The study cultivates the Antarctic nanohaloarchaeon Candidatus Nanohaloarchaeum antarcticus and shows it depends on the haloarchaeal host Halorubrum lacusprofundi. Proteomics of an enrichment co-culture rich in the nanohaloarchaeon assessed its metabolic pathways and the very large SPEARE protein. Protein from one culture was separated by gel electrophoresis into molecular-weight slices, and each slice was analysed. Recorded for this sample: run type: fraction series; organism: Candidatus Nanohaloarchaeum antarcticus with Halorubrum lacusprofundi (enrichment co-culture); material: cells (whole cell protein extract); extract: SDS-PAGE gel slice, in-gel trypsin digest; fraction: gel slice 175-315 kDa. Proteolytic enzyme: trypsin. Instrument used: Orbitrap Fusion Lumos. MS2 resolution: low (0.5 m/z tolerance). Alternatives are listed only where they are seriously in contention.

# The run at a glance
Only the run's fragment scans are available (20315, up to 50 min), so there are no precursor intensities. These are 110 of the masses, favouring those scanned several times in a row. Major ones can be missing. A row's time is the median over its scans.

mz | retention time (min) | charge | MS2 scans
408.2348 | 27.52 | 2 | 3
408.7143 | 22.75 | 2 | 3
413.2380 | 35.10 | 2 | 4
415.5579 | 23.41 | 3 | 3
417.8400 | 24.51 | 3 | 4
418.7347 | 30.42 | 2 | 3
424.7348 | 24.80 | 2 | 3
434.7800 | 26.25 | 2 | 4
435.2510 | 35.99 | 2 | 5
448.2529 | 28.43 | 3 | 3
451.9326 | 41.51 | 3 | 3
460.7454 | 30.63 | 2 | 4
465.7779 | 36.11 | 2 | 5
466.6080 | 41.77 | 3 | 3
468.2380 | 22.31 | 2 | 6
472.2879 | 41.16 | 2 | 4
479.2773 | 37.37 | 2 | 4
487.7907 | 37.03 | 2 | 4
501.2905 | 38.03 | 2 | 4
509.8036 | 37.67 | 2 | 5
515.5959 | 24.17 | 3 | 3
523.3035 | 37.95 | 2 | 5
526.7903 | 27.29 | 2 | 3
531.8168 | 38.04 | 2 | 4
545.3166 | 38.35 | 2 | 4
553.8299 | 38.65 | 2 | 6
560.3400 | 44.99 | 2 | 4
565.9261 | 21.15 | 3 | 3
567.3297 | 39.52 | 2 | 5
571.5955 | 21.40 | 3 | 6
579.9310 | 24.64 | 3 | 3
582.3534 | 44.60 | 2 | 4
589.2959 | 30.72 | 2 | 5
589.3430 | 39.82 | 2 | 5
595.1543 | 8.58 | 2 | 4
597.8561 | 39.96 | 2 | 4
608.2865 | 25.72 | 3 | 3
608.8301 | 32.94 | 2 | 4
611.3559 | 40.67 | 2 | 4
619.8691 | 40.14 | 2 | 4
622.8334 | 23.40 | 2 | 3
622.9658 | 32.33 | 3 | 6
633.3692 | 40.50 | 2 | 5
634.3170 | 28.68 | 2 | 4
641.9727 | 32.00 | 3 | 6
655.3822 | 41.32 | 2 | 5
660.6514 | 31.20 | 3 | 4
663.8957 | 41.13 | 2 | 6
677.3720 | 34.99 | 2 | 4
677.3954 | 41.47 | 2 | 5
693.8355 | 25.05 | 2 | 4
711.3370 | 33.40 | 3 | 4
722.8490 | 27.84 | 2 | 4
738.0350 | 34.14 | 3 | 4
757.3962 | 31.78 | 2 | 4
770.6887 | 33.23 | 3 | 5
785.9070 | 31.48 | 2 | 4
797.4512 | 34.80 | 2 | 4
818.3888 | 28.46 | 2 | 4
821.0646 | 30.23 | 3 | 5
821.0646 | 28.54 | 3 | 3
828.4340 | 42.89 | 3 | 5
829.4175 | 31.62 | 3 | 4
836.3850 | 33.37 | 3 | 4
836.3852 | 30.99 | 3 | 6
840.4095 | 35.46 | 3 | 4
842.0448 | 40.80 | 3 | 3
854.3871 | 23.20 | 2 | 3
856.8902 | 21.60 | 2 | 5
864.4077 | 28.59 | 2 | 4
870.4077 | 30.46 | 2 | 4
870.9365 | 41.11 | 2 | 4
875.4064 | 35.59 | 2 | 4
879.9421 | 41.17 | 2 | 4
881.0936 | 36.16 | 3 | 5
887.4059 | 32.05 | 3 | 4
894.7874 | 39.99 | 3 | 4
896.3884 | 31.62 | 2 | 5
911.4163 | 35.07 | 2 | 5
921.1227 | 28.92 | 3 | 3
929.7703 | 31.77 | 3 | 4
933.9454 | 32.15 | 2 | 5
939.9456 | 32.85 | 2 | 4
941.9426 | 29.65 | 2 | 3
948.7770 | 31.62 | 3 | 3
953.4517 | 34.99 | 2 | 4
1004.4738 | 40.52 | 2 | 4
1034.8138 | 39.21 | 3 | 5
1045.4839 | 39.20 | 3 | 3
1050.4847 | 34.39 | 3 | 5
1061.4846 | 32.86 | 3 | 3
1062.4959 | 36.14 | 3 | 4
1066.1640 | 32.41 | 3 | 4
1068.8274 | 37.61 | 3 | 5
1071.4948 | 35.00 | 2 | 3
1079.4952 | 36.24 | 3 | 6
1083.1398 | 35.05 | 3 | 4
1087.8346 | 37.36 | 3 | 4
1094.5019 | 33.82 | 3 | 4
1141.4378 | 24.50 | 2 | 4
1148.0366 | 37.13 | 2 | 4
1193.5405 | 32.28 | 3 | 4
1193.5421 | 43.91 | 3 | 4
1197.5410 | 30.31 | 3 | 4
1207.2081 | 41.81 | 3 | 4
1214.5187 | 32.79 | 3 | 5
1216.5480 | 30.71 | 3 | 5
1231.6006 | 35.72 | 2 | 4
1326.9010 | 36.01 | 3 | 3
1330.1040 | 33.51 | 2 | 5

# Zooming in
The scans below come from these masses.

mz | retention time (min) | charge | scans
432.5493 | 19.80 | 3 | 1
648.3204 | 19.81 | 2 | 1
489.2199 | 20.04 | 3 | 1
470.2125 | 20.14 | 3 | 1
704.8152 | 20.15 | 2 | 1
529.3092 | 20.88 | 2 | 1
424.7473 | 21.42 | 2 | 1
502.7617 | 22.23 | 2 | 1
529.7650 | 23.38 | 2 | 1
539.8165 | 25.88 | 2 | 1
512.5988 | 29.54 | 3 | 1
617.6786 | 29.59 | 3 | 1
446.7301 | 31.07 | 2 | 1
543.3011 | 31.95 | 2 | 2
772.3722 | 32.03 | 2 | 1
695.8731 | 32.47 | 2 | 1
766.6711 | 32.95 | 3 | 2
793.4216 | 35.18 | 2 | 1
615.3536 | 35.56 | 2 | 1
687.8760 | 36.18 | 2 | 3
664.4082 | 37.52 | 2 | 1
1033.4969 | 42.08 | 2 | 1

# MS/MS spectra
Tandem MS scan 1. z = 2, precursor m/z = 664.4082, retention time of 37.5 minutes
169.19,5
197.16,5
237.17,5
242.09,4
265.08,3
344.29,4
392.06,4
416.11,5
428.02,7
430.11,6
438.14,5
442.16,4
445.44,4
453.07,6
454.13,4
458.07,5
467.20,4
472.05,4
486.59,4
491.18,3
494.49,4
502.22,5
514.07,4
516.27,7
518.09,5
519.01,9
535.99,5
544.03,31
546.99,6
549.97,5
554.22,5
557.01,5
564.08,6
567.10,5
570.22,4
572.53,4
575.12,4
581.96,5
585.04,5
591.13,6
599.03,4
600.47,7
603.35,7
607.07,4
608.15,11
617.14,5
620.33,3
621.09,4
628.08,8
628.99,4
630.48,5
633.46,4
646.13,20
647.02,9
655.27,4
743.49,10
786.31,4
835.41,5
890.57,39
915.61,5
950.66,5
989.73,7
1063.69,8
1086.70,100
Rank 1: LKPVFLNLLDR
Conf.: 99%
Assigned peaks: 516.27 (y4); 544.03 (y9(2+)); 608.15 (y10(2+)); 630.48 (y5); 743.49 (y6); 890.57 (y7); 989.73 (y8); 1086.70 (y9)

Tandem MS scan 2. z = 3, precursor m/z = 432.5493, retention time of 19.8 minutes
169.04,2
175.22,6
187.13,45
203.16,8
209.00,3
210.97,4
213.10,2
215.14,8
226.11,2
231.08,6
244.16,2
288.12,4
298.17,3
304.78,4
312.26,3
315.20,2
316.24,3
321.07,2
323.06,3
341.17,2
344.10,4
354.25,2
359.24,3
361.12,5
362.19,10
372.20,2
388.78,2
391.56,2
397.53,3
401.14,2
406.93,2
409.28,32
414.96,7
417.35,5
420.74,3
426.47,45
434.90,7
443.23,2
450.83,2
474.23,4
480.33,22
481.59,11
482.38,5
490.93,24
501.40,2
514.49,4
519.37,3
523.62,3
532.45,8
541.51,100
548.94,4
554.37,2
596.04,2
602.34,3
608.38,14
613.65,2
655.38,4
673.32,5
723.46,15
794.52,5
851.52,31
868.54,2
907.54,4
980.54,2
Rank 1: DVTEGADKAPHR
Conf.: 99%
Assigned peaks: 175.22 (y1); 187.13 (a2); 215.14 (b2); 288.12 (a3); 298.17 (b3-18); 304.78 (y5(2+)); 312.26 (y2); 316.24 (b3); 362.19 (y6(2+)); 409.28 (y3); 426.47 (y8(2+)); 480.33 (y4); 490.93 (y9(2+)); 532.45 (y10-18(2+)); 541.51 (y10(2+)); 608.38 (y5); 723.46 (y6); 794.52 (y7); 851.52 (y8); 980.54 (y9)

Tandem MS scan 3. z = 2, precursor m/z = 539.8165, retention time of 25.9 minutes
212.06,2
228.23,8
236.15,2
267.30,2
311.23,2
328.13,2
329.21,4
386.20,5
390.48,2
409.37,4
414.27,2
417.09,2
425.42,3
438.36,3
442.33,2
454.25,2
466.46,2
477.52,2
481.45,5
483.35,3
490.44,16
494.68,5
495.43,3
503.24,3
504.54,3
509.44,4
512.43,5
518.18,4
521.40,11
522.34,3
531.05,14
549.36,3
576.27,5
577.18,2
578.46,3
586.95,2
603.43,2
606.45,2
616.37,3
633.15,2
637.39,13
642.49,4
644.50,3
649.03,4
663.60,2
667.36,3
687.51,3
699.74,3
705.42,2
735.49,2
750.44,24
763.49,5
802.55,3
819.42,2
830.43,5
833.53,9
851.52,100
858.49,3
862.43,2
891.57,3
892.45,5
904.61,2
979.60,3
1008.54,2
Rank 1: VKTLVEYAR
Conf.: 99%
Assigned peaks: 311.23 (b3-18); 329.21 (b3); 409.37 (y3); 425.42 (b4-17); 442.33 (b4); 490.44 (y8(2+)); 521.40 (y4-17); 522.34 (y4-17+i); 531.05 (prec-18(2+)); 637.39 (y5); 642.49 (a6); 750.44 (y6); 833.53 (b7); 851.52 (y7); 904.61 (b8); 979.60 (y8)

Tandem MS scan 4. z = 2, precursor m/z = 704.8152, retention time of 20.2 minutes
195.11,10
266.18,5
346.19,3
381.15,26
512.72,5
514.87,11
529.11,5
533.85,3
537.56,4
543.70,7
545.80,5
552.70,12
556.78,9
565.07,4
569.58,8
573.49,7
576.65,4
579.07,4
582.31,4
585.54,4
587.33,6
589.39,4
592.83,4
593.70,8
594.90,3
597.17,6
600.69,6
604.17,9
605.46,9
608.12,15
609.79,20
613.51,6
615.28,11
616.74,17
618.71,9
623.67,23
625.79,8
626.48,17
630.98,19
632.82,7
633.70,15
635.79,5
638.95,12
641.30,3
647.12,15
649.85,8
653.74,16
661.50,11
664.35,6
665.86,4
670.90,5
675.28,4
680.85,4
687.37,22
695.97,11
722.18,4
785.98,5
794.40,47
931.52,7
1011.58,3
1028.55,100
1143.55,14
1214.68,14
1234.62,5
Rank 1: GHADPHPETYER
Conf.: 99%
Assigned peaks: 195.11 (b2); 266.18 (b3); 381.15 (b4); 514.87 (y8(2+)); 587.33 (a6); 608.12 (y10(2+)); 615.28 (b6); 695.97 (prec-18(2+)); 794.40 (y6); 931.52 (y7); 1011.58 (y8-17); 1028.55 (y8); 1143.55 (y9); 1214.68 (y10); 1234.62 (b11)

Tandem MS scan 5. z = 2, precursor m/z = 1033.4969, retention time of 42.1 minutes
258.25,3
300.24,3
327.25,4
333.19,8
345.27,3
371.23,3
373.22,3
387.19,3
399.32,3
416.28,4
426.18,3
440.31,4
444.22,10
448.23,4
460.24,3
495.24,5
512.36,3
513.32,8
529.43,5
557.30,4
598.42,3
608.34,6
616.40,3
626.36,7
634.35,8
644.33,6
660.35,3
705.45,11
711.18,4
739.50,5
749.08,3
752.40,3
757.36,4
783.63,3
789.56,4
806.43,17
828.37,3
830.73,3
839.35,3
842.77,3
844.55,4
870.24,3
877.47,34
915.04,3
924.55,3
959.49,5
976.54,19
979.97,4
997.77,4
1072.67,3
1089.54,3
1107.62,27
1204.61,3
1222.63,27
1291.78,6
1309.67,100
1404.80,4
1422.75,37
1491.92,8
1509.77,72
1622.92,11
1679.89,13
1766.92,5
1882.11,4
Rank 1: unknown

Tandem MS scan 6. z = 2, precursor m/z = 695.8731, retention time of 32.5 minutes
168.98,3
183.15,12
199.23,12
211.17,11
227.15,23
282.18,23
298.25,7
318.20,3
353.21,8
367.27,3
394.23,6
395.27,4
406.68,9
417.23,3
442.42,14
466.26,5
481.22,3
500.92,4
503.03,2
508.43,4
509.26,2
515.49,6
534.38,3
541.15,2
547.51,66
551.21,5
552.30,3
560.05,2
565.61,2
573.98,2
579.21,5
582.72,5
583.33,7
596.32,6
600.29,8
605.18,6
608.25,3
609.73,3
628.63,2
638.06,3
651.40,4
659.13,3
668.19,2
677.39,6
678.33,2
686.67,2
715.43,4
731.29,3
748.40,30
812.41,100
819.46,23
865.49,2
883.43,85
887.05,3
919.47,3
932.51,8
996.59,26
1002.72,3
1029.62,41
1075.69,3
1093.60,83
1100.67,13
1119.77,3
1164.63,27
Rank 1: LLAPIAPYM[Oxidation]TER
Conf.: 99%
Assigned peaks: 199.23 (a2); 227.15 (b2); 298.25 (b3); 367.27 (a4); 395.27 (b4); 406.68 (y6(2+)); 442.42 (y7(2+)); 508.43 (b5); 534.38 (y4-18); 547.51 (y9(2+)); 552.30 (y4); 715.43 (y5); 812.41 (y6); 865.49 (y7-18); 883.43 (y7); 996.59 (y8); 1093.60 (y9); 1164.63 (y10)

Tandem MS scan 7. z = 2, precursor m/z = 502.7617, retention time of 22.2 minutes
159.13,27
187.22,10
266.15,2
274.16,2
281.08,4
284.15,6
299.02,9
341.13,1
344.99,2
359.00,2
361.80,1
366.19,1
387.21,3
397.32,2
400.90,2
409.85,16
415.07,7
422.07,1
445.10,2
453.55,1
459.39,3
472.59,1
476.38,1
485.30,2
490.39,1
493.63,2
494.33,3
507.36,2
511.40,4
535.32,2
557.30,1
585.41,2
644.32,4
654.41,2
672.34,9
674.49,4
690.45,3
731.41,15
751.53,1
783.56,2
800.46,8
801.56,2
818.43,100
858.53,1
Rank 1: SVSGYNLHK
Conf.: 99%
Assigned peaks: 159.13 (a2); 187.22 (b2); 284.15 (y2); 397.32 (y3); 400.90 (y7-18(2+)); 409.85 (y7(2+)); 459.39 (y8(2+)); 511.40 (y4); 674.49 (y5); 731.41 (y6); 800.46 (y7-18); 818.43 (y7); 858.53 (b8)

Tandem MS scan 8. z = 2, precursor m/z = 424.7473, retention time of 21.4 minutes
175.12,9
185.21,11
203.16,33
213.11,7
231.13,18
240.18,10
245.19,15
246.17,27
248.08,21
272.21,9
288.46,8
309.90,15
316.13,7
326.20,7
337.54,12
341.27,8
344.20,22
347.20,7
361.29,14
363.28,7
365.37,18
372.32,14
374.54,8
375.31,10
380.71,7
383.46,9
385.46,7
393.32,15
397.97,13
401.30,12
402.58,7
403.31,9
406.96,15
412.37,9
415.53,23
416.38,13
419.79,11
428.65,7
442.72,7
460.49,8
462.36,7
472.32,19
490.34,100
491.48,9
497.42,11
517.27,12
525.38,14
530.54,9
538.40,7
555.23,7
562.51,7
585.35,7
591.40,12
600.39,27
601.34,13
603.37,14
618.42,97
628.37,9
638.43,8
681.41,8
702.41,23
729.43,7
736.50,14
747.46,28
Rank 1: TEKPFVK
Conf.: 95%
Assigned peaks: 203.16 (a2); 213.11 (b2-18); 231.13 (b2); 246.17 (y2); 309.90 (y5(2+)); 341.27 (b3-18); 375.31 (y3-18); 393.32 (y3); 490.34 (y4); 491.48 (y4+i); 585.35 (b5-18); 603.37 (b5); 618.42 (y5); 702.41 (b6); 729.43 (y6-18); 747.46 (y6)

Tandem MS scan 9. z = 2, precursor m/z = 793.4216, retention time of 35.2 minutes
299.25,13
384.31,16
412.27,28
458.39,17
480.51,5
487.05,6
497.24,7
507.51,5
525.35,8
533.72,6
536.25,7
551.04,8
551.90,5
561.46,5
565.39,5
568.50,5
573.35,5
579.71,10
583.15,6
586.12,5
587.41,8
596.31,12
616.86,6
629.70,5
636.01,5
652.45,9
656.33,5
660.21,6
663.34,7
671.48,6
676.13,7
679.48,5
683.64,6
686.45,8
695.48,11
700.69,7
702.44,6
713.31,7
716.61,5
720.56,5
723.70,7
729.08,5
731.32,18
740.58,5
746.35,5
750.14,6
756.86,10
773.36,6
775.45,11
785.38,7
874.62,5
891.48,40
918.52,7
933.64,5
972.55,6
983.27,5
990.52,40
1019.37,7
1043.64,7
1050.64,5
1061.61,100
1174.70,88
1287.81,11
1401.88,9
Rank 1: SPNIIAVC[Carbamidomethyl]GTDGLLR
Conf.: 99%
Assigned peaks: 299.25 (b3); 384.31 (a4 or y3-17); 412.27 (b4); 458.39 (y4); 525.35 (b5); 568.50 (a6); 573.35 (y5); 596.31 (b6); 695.48 (b7); 731.32 (y7); 750.14 (y14(2+)); 891.48 (y8); 972.55 (y9-18); 990.52 (y9); 1043.64 (y10-18); 1061.61 (y10); 1174.70 (y11); 1287.81 (y12); 1401.88 (y13)

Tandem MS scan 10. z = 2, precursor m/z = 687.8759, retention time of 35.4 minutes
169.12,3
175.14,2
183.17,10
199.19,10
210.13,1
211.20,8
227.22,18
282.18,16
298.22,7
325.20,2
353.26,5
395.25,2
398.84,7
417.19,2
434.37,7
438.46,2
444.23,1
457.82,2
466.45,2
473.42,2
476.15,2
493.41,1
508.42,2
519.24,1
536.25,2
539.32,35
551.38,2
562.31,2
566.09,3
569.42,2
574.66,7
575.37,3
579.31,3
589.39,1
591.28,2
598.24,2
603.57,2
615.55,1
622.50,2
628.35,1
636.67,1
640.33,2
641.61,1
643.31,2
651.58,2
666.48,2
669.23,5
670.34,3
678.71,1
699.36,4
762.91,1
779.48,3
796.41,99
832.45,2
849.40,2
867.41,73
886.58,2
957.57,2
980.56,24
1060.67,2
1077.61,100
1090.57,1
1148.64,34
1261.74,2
Compared with scan 6, this peptide measures about 15.99 Da lighter. Recurring here: scan 6's b2, b3, b4 and b5. Moved by the same mass, divided by the ion's charge: that scan's y4 to 536.25, y5 to 699.36, y6 to 796.41, y6(2+) to 398.84, y7 to 867.41.
Rank 1: LLAPIAPYMTER
Conf.: 99%
Assigned peaks: 175.14 (y1); 199.19 (a2); 227.22 (b2); 298.22 (b3); 395.25 (b4); 398.84 (y6(2+)); 434.37 (y7(2+)); 508.42 (b5); 536.25 (y4); 539.32 (y9(2+)); 551.38 (a6); 579.31 (b6); 699.36 (y5); 779.48 (y6-17); 796.41 (y6); 849.40 (y7-18); 867.41 (y7); 980.56 (y8); 1060.67 (y9-17); 1077.61 (y9); 1148.64 (y10); 1261.74 (y11)

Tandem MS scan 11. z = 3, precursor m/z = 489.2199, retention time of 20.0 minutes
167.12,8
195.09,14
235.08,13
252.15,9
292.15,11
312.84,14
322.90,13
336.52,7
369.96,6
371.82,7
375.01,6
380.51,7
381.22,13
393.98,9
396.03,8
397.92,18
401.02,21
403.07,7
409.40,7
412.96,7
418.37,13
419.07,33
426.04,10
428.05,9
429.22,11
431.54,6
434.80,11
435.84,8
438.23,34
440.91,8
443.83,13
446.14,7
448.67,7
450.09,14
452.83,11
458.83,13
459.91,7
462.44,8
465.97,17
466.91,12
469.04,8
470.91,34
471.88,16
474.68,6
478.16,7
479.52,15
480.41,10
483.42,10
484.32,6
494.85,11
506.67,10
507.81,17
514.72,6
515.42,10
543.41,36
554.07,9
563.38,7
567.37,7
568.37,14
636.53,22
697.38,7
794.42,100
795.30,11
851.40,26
Relative to scan 4, the neutral mass is about 57.02 Da heavier. Shared peaks include scan 4's b2, b4 and y6. Moved by the same mass, divided by the ion's charge: scan 4's y8(2+) to 543.41, y10(2+) to 636.53.
Rank 1: GHADPH[Carbamidomethyl]PETYER
Conf.: 60%
Not ruled out: GH[Carbamidomethyl]ADPHPETYER 5%
Assigned peaks (first sequence): 167.12 (a2); 195.09 (b2); 381.22 (b4); 397.92 (y6(2+)); 440.91 (b8-18(2+)); 478.16 (b5); 483.42 (prec-18(3+)); 494.85 (y7(2+)); 543.41 (y8(2+)); 568.37 (y4); 636.53 (y10(2+)); 697.38 (y5); 794.42 (y6); 795.30 (y6+i)

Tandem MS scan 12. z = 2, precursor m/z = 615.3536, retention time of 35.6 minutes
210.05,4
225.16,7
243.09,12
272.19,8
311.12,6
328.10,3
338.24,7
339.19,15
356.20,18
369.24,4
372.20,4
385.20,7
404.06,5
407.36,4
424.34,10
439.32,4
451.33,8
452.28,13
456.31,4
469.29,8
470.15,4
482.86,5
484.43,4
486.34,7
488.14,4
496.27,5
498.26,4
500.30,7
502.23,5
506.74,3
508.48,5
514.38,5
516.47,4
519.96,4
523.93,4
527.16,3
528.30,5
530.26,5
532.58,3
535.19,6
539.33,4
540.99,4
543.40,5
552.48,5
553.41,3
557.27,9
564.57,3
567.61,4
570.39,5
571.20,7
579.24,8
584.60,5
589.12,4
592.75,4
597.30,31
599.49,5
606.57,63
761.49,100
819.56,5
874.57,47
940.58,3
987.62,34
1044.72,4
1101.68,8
Rank 1: QNLLFGATIPR
Conf.: 99%
Assigned peaks: 225.16 (b2-18); 243.09 (b2); 272.19 (y2); 338.24 (b3-18); 339.19 (b3-17); 356.20 (b3); 385.20 (y3); 451.33 (b4-18); 452.28 (b4-17); 469.29 (b4); 486.34 (y4); 539.33 (y5-18); 557.27 (y5); 597.30 (y6-17); 606.57 (prec-18(2+)); 761.49 (y7); 874.57 (y8); 940.58 (b9-18); 987.62 (y9); 1101.68 (y10)

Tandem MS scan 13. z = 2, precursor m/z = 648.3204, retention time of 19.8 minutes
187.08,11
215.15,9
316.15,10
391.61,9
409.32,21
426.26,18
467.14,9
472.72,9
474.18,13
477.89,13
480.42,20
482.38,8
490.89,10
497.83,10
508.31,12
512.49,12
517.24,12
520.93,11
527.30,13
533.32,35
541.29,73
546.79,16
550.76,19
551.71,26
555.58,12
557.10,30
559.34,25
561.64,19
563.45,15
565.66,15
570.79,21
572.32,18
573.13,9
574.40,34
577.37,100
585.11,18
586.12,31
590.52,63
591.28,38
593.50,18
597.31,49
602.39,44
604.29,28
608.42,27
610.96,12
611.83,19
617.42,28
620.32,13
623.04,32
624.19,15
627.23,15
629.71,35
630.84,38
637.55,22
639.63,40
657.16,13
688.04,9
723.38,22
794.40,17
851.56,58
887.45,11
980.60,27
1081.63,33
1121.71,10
The same neutral mass as scan 2, at another charge and at about the same time. Shared peaks include scan 2's y5, y6, y7, y8, y8(2+), y9, y9(2+) and y10(2+).
Rank 1: DVTEGADKAPHR
Conf.: 99%
Assigned peaks: 215.15 (b2); 316.15 (b3); 409.32 (y3); 426.26 (y8(2+)); 480.42 (y4); 490.89 (y9(2+)); 541.29 (y10(2+)); 590.52 (y5-18); 608.42 (y5); 639.63 (prec-18(2+)); 723.38 (y6); 794.40 (y7); 851.56 (y8); 887.45 (b9); 980.60 (y9); 1081.63 (y10); 1121.71 (b11)

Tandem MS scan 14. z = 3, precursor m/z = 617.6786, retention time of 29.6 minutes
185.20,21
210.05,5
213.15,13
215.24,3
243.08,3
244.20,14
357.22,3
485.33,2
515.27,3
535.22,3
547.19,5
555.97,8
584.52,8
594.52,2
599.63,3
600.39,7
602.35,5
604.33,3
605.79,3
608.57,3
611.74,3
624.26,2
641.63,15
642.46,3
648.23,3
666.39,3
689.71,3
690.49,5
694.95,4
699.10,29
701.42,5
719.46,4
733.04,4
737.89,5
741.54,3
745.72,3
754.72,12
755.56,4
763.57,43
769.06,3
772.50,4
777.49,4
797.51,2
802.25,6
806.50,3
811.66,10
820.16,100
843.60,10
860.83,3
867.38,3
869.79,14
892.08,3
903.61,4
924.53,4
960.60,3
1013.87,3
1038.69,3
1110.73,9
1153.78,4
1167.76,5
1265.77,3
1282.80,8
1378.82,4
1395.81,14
Rank 1: LVIEDNGPGITKEQLPK
Conf.: 99%
Assigned peaks: 185.20 (a2); 213.15 (b2); 244.20 (y2); 357.22 (y3); 485.33 (y4); 584.52 (y11(2+)); 641.63 (y12(2+)); 666.39 (b6-18); 699.10 (y13(2+)); 741.54 (b7); 754.72 (y14-18(2+)); 763.57 (y14(2+)); 820.16 (y15(2+)); 843.60 (y7); 869.79 (y16(2+)); 1110.73 (y10); 1167.76 (y11); 1378.82 (y13-18)

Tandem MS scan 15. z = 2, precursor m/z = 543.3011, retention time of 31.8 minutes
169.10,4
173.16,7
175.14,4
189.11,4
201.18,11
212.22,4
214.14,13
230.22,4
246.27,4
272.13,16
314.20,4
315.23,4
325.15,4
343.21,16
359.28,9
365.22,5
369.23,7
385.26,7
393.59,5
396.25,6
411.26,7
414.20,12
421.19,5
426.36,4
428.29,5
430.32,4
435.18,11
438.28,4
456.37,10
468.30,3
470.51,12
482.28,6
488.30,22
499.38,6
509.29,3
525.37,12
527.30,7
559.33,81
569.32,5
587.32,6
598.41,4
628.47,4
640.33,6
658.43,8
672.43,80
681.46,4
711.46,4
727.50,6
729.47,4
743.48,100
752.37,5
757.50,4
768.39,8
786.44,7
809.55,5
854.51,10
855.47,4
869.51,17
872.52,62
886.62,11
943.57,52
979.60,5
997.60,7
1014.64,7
Rank 1: AAAEALAELAR
Conf.: 99%
Assigned peaks: 175.14 (y1); 214.14 (b3); 246.27 (y2); 325.15 (b4-18); 343.21 (b4); 359.28 (y3); 396.25 (b5-18); 414.20 (b5); 488.30 (y4); 509.29 (b6-18); 527.30 (b6); 559.33 (y5); 598.41 (b7); 672.43 (y6); 727.50 (b8); 743.48 (y7); 854.51 (y8-18); 872.52 (y8); 943.57 (y9); 997.60 (y10-17); 1014.64 (y10)

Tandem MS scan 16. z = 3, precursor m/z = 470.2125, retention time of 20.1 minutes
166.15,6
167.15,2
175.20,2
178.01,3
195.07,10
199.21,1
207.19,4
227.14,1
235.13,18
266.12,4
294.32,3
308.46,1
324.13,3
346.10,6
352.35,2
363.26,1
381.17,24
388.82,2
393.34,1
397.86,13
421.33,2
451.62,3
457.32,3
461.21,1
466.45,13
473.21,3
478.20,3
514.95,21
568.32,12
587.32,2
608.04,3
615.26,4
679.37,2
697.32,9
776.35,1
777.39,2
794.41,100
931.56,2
The same neutral mass as scan 4, at another charge and at about the same time. Shared peaks include that scan's b2, b3, b4, b6, y6, y7, y8(2+) and y10(2+).
Rank 1: GHADPHPETYER
Conf.: 99%
Assigned peaks: 195.07 (b2); 266.12 (b3); 381.17 (b4); 388.82 (y6-18(2+)); 397.86 (y6(2+)); 421.33 (b8(2+)); 457.32 (y7-18(2+)); 466.45 (y7(2+)); 478.20 (b5); 514.95 (y8(2+)); 568.32 (y4); 608.04 (y10(2+)); 615.26 (b6); 697.32 (y5); 794.41 (y6); 931.56 (y7)

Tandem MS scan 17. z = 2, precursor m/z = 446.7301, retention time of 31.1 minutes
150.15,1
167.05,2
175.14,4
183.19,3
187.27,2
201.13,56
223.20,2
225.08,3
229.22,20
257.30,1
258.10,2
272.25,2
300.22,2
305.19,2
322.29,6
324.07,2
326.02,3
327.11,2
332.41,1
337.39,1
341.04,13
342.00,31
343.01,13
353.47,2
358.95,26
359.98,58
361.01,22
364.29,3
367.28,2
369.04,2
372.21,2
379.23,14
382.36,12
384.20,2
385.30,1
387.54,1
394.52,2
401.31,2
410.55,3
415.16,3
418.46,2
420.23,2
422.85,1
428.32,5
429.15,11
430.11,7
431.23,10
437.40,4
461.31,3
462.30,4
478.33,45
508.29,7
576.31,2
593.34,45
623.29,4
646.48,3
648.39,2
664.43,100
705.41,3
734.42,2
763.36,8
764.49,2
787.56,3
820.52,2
Rank 1: DLADVGFR
Conf.: 99%
Assigned peaks: 175.14 (y1); 201.13 (a2); 229.22 (b2); 300.22 (b3); 322.29 (y2); 379.23 (y3); 415.16 (b4); 461.31 (y4-17); 478.33 (y4); 593.34 (y5); 664.43 (y6)

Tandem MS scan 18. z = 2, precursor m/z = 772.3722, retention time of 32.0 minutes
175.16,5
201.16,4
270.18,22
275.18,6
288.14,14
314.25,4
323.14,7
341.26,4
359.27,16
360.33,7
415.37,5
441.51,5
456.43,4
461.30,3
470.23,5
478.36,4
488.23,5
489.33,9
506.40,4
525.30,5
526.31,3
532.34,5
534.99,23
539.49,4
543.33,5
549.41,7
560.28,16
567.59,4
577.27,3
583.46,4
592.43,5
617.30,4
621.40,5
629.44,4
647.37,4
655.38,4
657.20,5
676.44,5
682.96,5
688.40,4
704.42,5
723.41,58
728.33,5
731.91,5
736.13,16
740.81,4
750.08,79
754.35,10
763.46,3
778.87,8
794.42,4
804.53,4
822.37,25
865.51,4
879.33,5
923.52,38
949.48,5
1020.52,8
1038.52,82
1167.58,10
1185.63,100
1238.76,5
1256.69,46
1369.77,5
Rank 1: SSLAFDTVYAEGQR
Conf.: 99%
Assigned peaks: 270.18 (b3-18); 288.14 (b3); 341.26 (b4-18); 359.27 (b4); 478.36 (a5); 488.23 (b5-18); 489.33 (y4); 506.40 (b5); 543.33 (y5-17); 560.28 (y5); 621.40 (b6); 704.42 (b7-18); 723.41 (y6); 763.46 (prec-18(2+)); 822.37 (y7); 923.52 (y8); 1020.52 (y9-18); 1038.52 (y9); 1167.58 (y10-18); 1185.63 (y10); 1256.69 (y11)

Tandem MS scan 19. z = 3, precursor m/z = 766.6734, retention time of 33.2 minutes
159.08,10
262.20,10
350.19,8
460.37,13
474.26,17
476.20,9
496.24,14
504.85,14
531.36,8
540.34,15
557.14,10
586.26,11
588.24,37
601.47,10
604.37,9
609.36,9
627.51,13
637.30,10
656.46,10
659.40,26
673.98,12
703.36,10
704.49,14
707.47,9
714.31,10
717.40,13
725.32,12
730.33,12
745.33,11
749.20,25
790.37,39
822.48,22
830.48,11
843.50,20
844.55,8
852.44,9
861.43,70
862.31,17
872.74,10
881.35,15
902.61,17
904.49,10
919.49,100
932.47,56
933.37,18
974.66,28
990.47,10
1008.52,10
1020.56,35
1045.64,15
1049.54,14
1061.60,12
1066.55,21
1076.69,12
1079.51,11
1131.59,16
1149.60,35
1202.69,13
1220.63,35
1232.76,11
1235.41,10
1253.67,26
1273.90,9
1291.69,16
Rank 1: not identified

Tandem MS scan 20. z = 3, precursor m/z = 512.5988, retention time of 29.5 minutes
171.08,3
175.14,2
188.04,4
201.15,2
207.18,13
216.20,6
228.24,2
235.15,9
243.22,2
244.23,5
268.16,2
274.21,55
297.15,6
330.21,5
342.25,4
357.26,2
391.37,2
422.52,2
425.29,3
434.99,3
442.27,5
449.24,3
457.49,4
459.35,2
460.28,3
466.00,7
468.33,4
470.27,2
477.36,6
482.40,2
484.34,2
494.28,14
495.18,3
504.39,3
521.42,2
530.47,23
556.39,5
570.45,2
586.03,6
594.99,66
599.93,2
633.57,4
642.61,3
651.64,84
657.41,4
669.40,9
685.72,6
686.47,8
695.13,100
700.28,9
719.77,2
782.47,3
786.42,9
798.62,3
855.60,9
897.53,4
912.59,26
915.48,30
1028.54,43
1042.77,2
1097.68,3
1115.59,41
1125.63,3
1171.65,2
Rank 1: FSIEESNRLADVR
Conf.: 99%
Assigned peaks: 175.14 (y1); 207.18 (a2); 235.15 (b2); 274.21 (y2); 330.21 (b3-18); 422.52 (y7(2+)); 442.27 (y4-18); 459.35 (b4-18); 460.28 (y4); 466.00 (y8(2+)); 477.36 (b4); 482.40 (b8(2+)); 530.47 (y9(2+)); 556.39 (y5-17); 594.99 (y10(2+)); 651.64 (y11(2+)); 695.13 (y12(2+)); 912.59 (y8-18)

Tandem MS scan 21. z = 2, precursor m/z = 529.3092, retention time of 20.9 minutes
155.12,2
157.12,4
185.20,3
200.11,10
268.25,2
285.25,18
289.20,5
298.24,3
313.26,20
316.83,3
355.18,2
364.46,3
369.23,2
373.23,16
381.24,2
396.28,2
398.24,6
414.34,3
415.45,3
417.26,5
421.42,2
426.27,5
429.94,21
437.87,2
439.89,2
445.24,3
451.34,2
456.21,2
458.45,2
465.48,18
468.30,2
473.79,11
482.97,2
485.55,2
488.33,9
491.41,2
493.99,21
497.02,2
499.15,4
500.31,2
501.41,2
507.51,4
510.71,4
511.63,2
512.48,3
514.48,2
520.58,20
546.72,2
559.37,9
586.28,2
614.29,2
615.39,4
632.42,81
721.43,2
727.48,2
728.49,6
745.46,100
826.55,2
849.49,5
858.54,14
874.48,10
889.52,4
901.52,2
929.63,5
Rank 1: AGAIITNKGGR
Conf.: 99%
Assigned peaks: 157.12 (y1-18); 200.11 (b3); 285.25 (a4); 289.20 (y3); 313.26 (b4); 316.83 (y6(2+)); 373.23 (y7(2+)); 417.26 (y4); 426.27 (b5); 429.94 (y8(2+)); 465.48 (y9(2+)); 493.99 (y10(2+)); 520.58 (prec-18(2+)); 615.39 (y6-17); 632.42 (y6); 727.48 (y7-18); 728.49 (y7-17); 745.46 (y7); 858.54 (y8); 929.63 (y9)

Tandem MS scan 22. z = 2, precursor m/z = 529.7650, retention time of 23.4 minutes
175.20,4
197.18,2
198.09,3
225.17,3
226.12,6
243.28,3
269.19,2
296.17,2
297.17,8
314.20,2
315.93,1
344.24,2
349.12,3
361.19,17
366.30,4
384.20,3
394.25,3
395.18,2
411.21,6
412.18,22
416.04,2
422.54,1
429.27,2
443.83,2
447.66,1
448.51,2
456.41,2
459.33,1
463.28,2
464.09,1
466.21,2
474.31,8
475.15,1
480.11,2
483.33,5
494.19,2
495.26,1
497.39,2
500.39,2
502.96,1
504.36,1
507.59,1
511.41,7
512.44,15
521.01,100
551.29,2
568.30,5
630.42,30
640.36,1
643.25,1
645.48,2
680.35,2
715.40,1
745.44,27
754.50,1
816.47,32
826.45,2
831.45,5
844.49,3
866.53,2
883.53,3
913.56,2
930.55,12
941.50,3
Rank 1: QNADVGIGER
Conf.: 99%
Assigned peaks: 175.20 (y1); 225.17 (b2-18); 226.12 (b2-17); 243.28 (b2); 297.17 (b3-17); 314.20 (b3); 344.24 (y3-17); 361.19 (y3); 411.21 (b4-18); 412.18 (b4-17); 429.27 (b4); 474.31 (y4); 475.15 (y4+i); 511.41 (b5-17); 521.01 (prec-18(2+)); 568.30 (b6-17); 630.42 (y6); 680.35 (b7-18); 745.44 (y7); 816.47 (y8); 913.56 (y9-17); 930.55 (y9)

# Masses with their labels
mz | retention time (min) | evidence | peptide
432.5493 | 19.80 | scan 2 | DVTEGADKAPHR
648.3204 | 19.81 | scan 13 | DVTEGADKAPHR
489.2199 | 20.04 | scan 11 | GHADPH[Carbamidomethyl]PETYER (uncertain)
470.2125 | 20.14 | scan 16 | GHADPHPETYER
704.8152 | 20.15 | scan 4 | GHADPHPETYER
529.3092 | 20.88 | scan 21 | AGAIITNKGGR
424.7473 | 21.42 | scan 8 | TEKPFVK
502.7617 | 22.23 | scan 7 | SVSGYNLHK
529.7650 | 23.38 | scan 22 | QNADVGIGER
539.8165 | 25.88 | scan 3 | VKTLVEYAR
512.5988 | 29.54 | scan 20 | FSIEESNRLADVR
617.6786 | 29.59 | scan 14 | LVIEDNGPGITKEQLPK
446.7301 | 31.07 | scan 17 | DLADVGFR
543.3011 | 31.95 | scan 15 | AAAEALAELAR
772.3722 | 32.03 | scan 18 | SSLAFDTVYAEGQR
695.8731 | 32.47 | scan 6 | LLAPIAPYM[Oxidation]TER
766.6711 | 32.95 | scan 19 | no label
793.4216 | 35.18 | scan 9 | SPNIIAVC[Carbamidomethyl]GTDGLLR
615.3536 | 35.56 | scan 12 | QNLLFGATIPR
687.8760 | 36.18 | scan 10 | LLAPIAPYMTER
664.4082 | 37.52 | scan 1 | LKPVFLNLLDR
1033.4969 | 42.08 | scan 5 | no label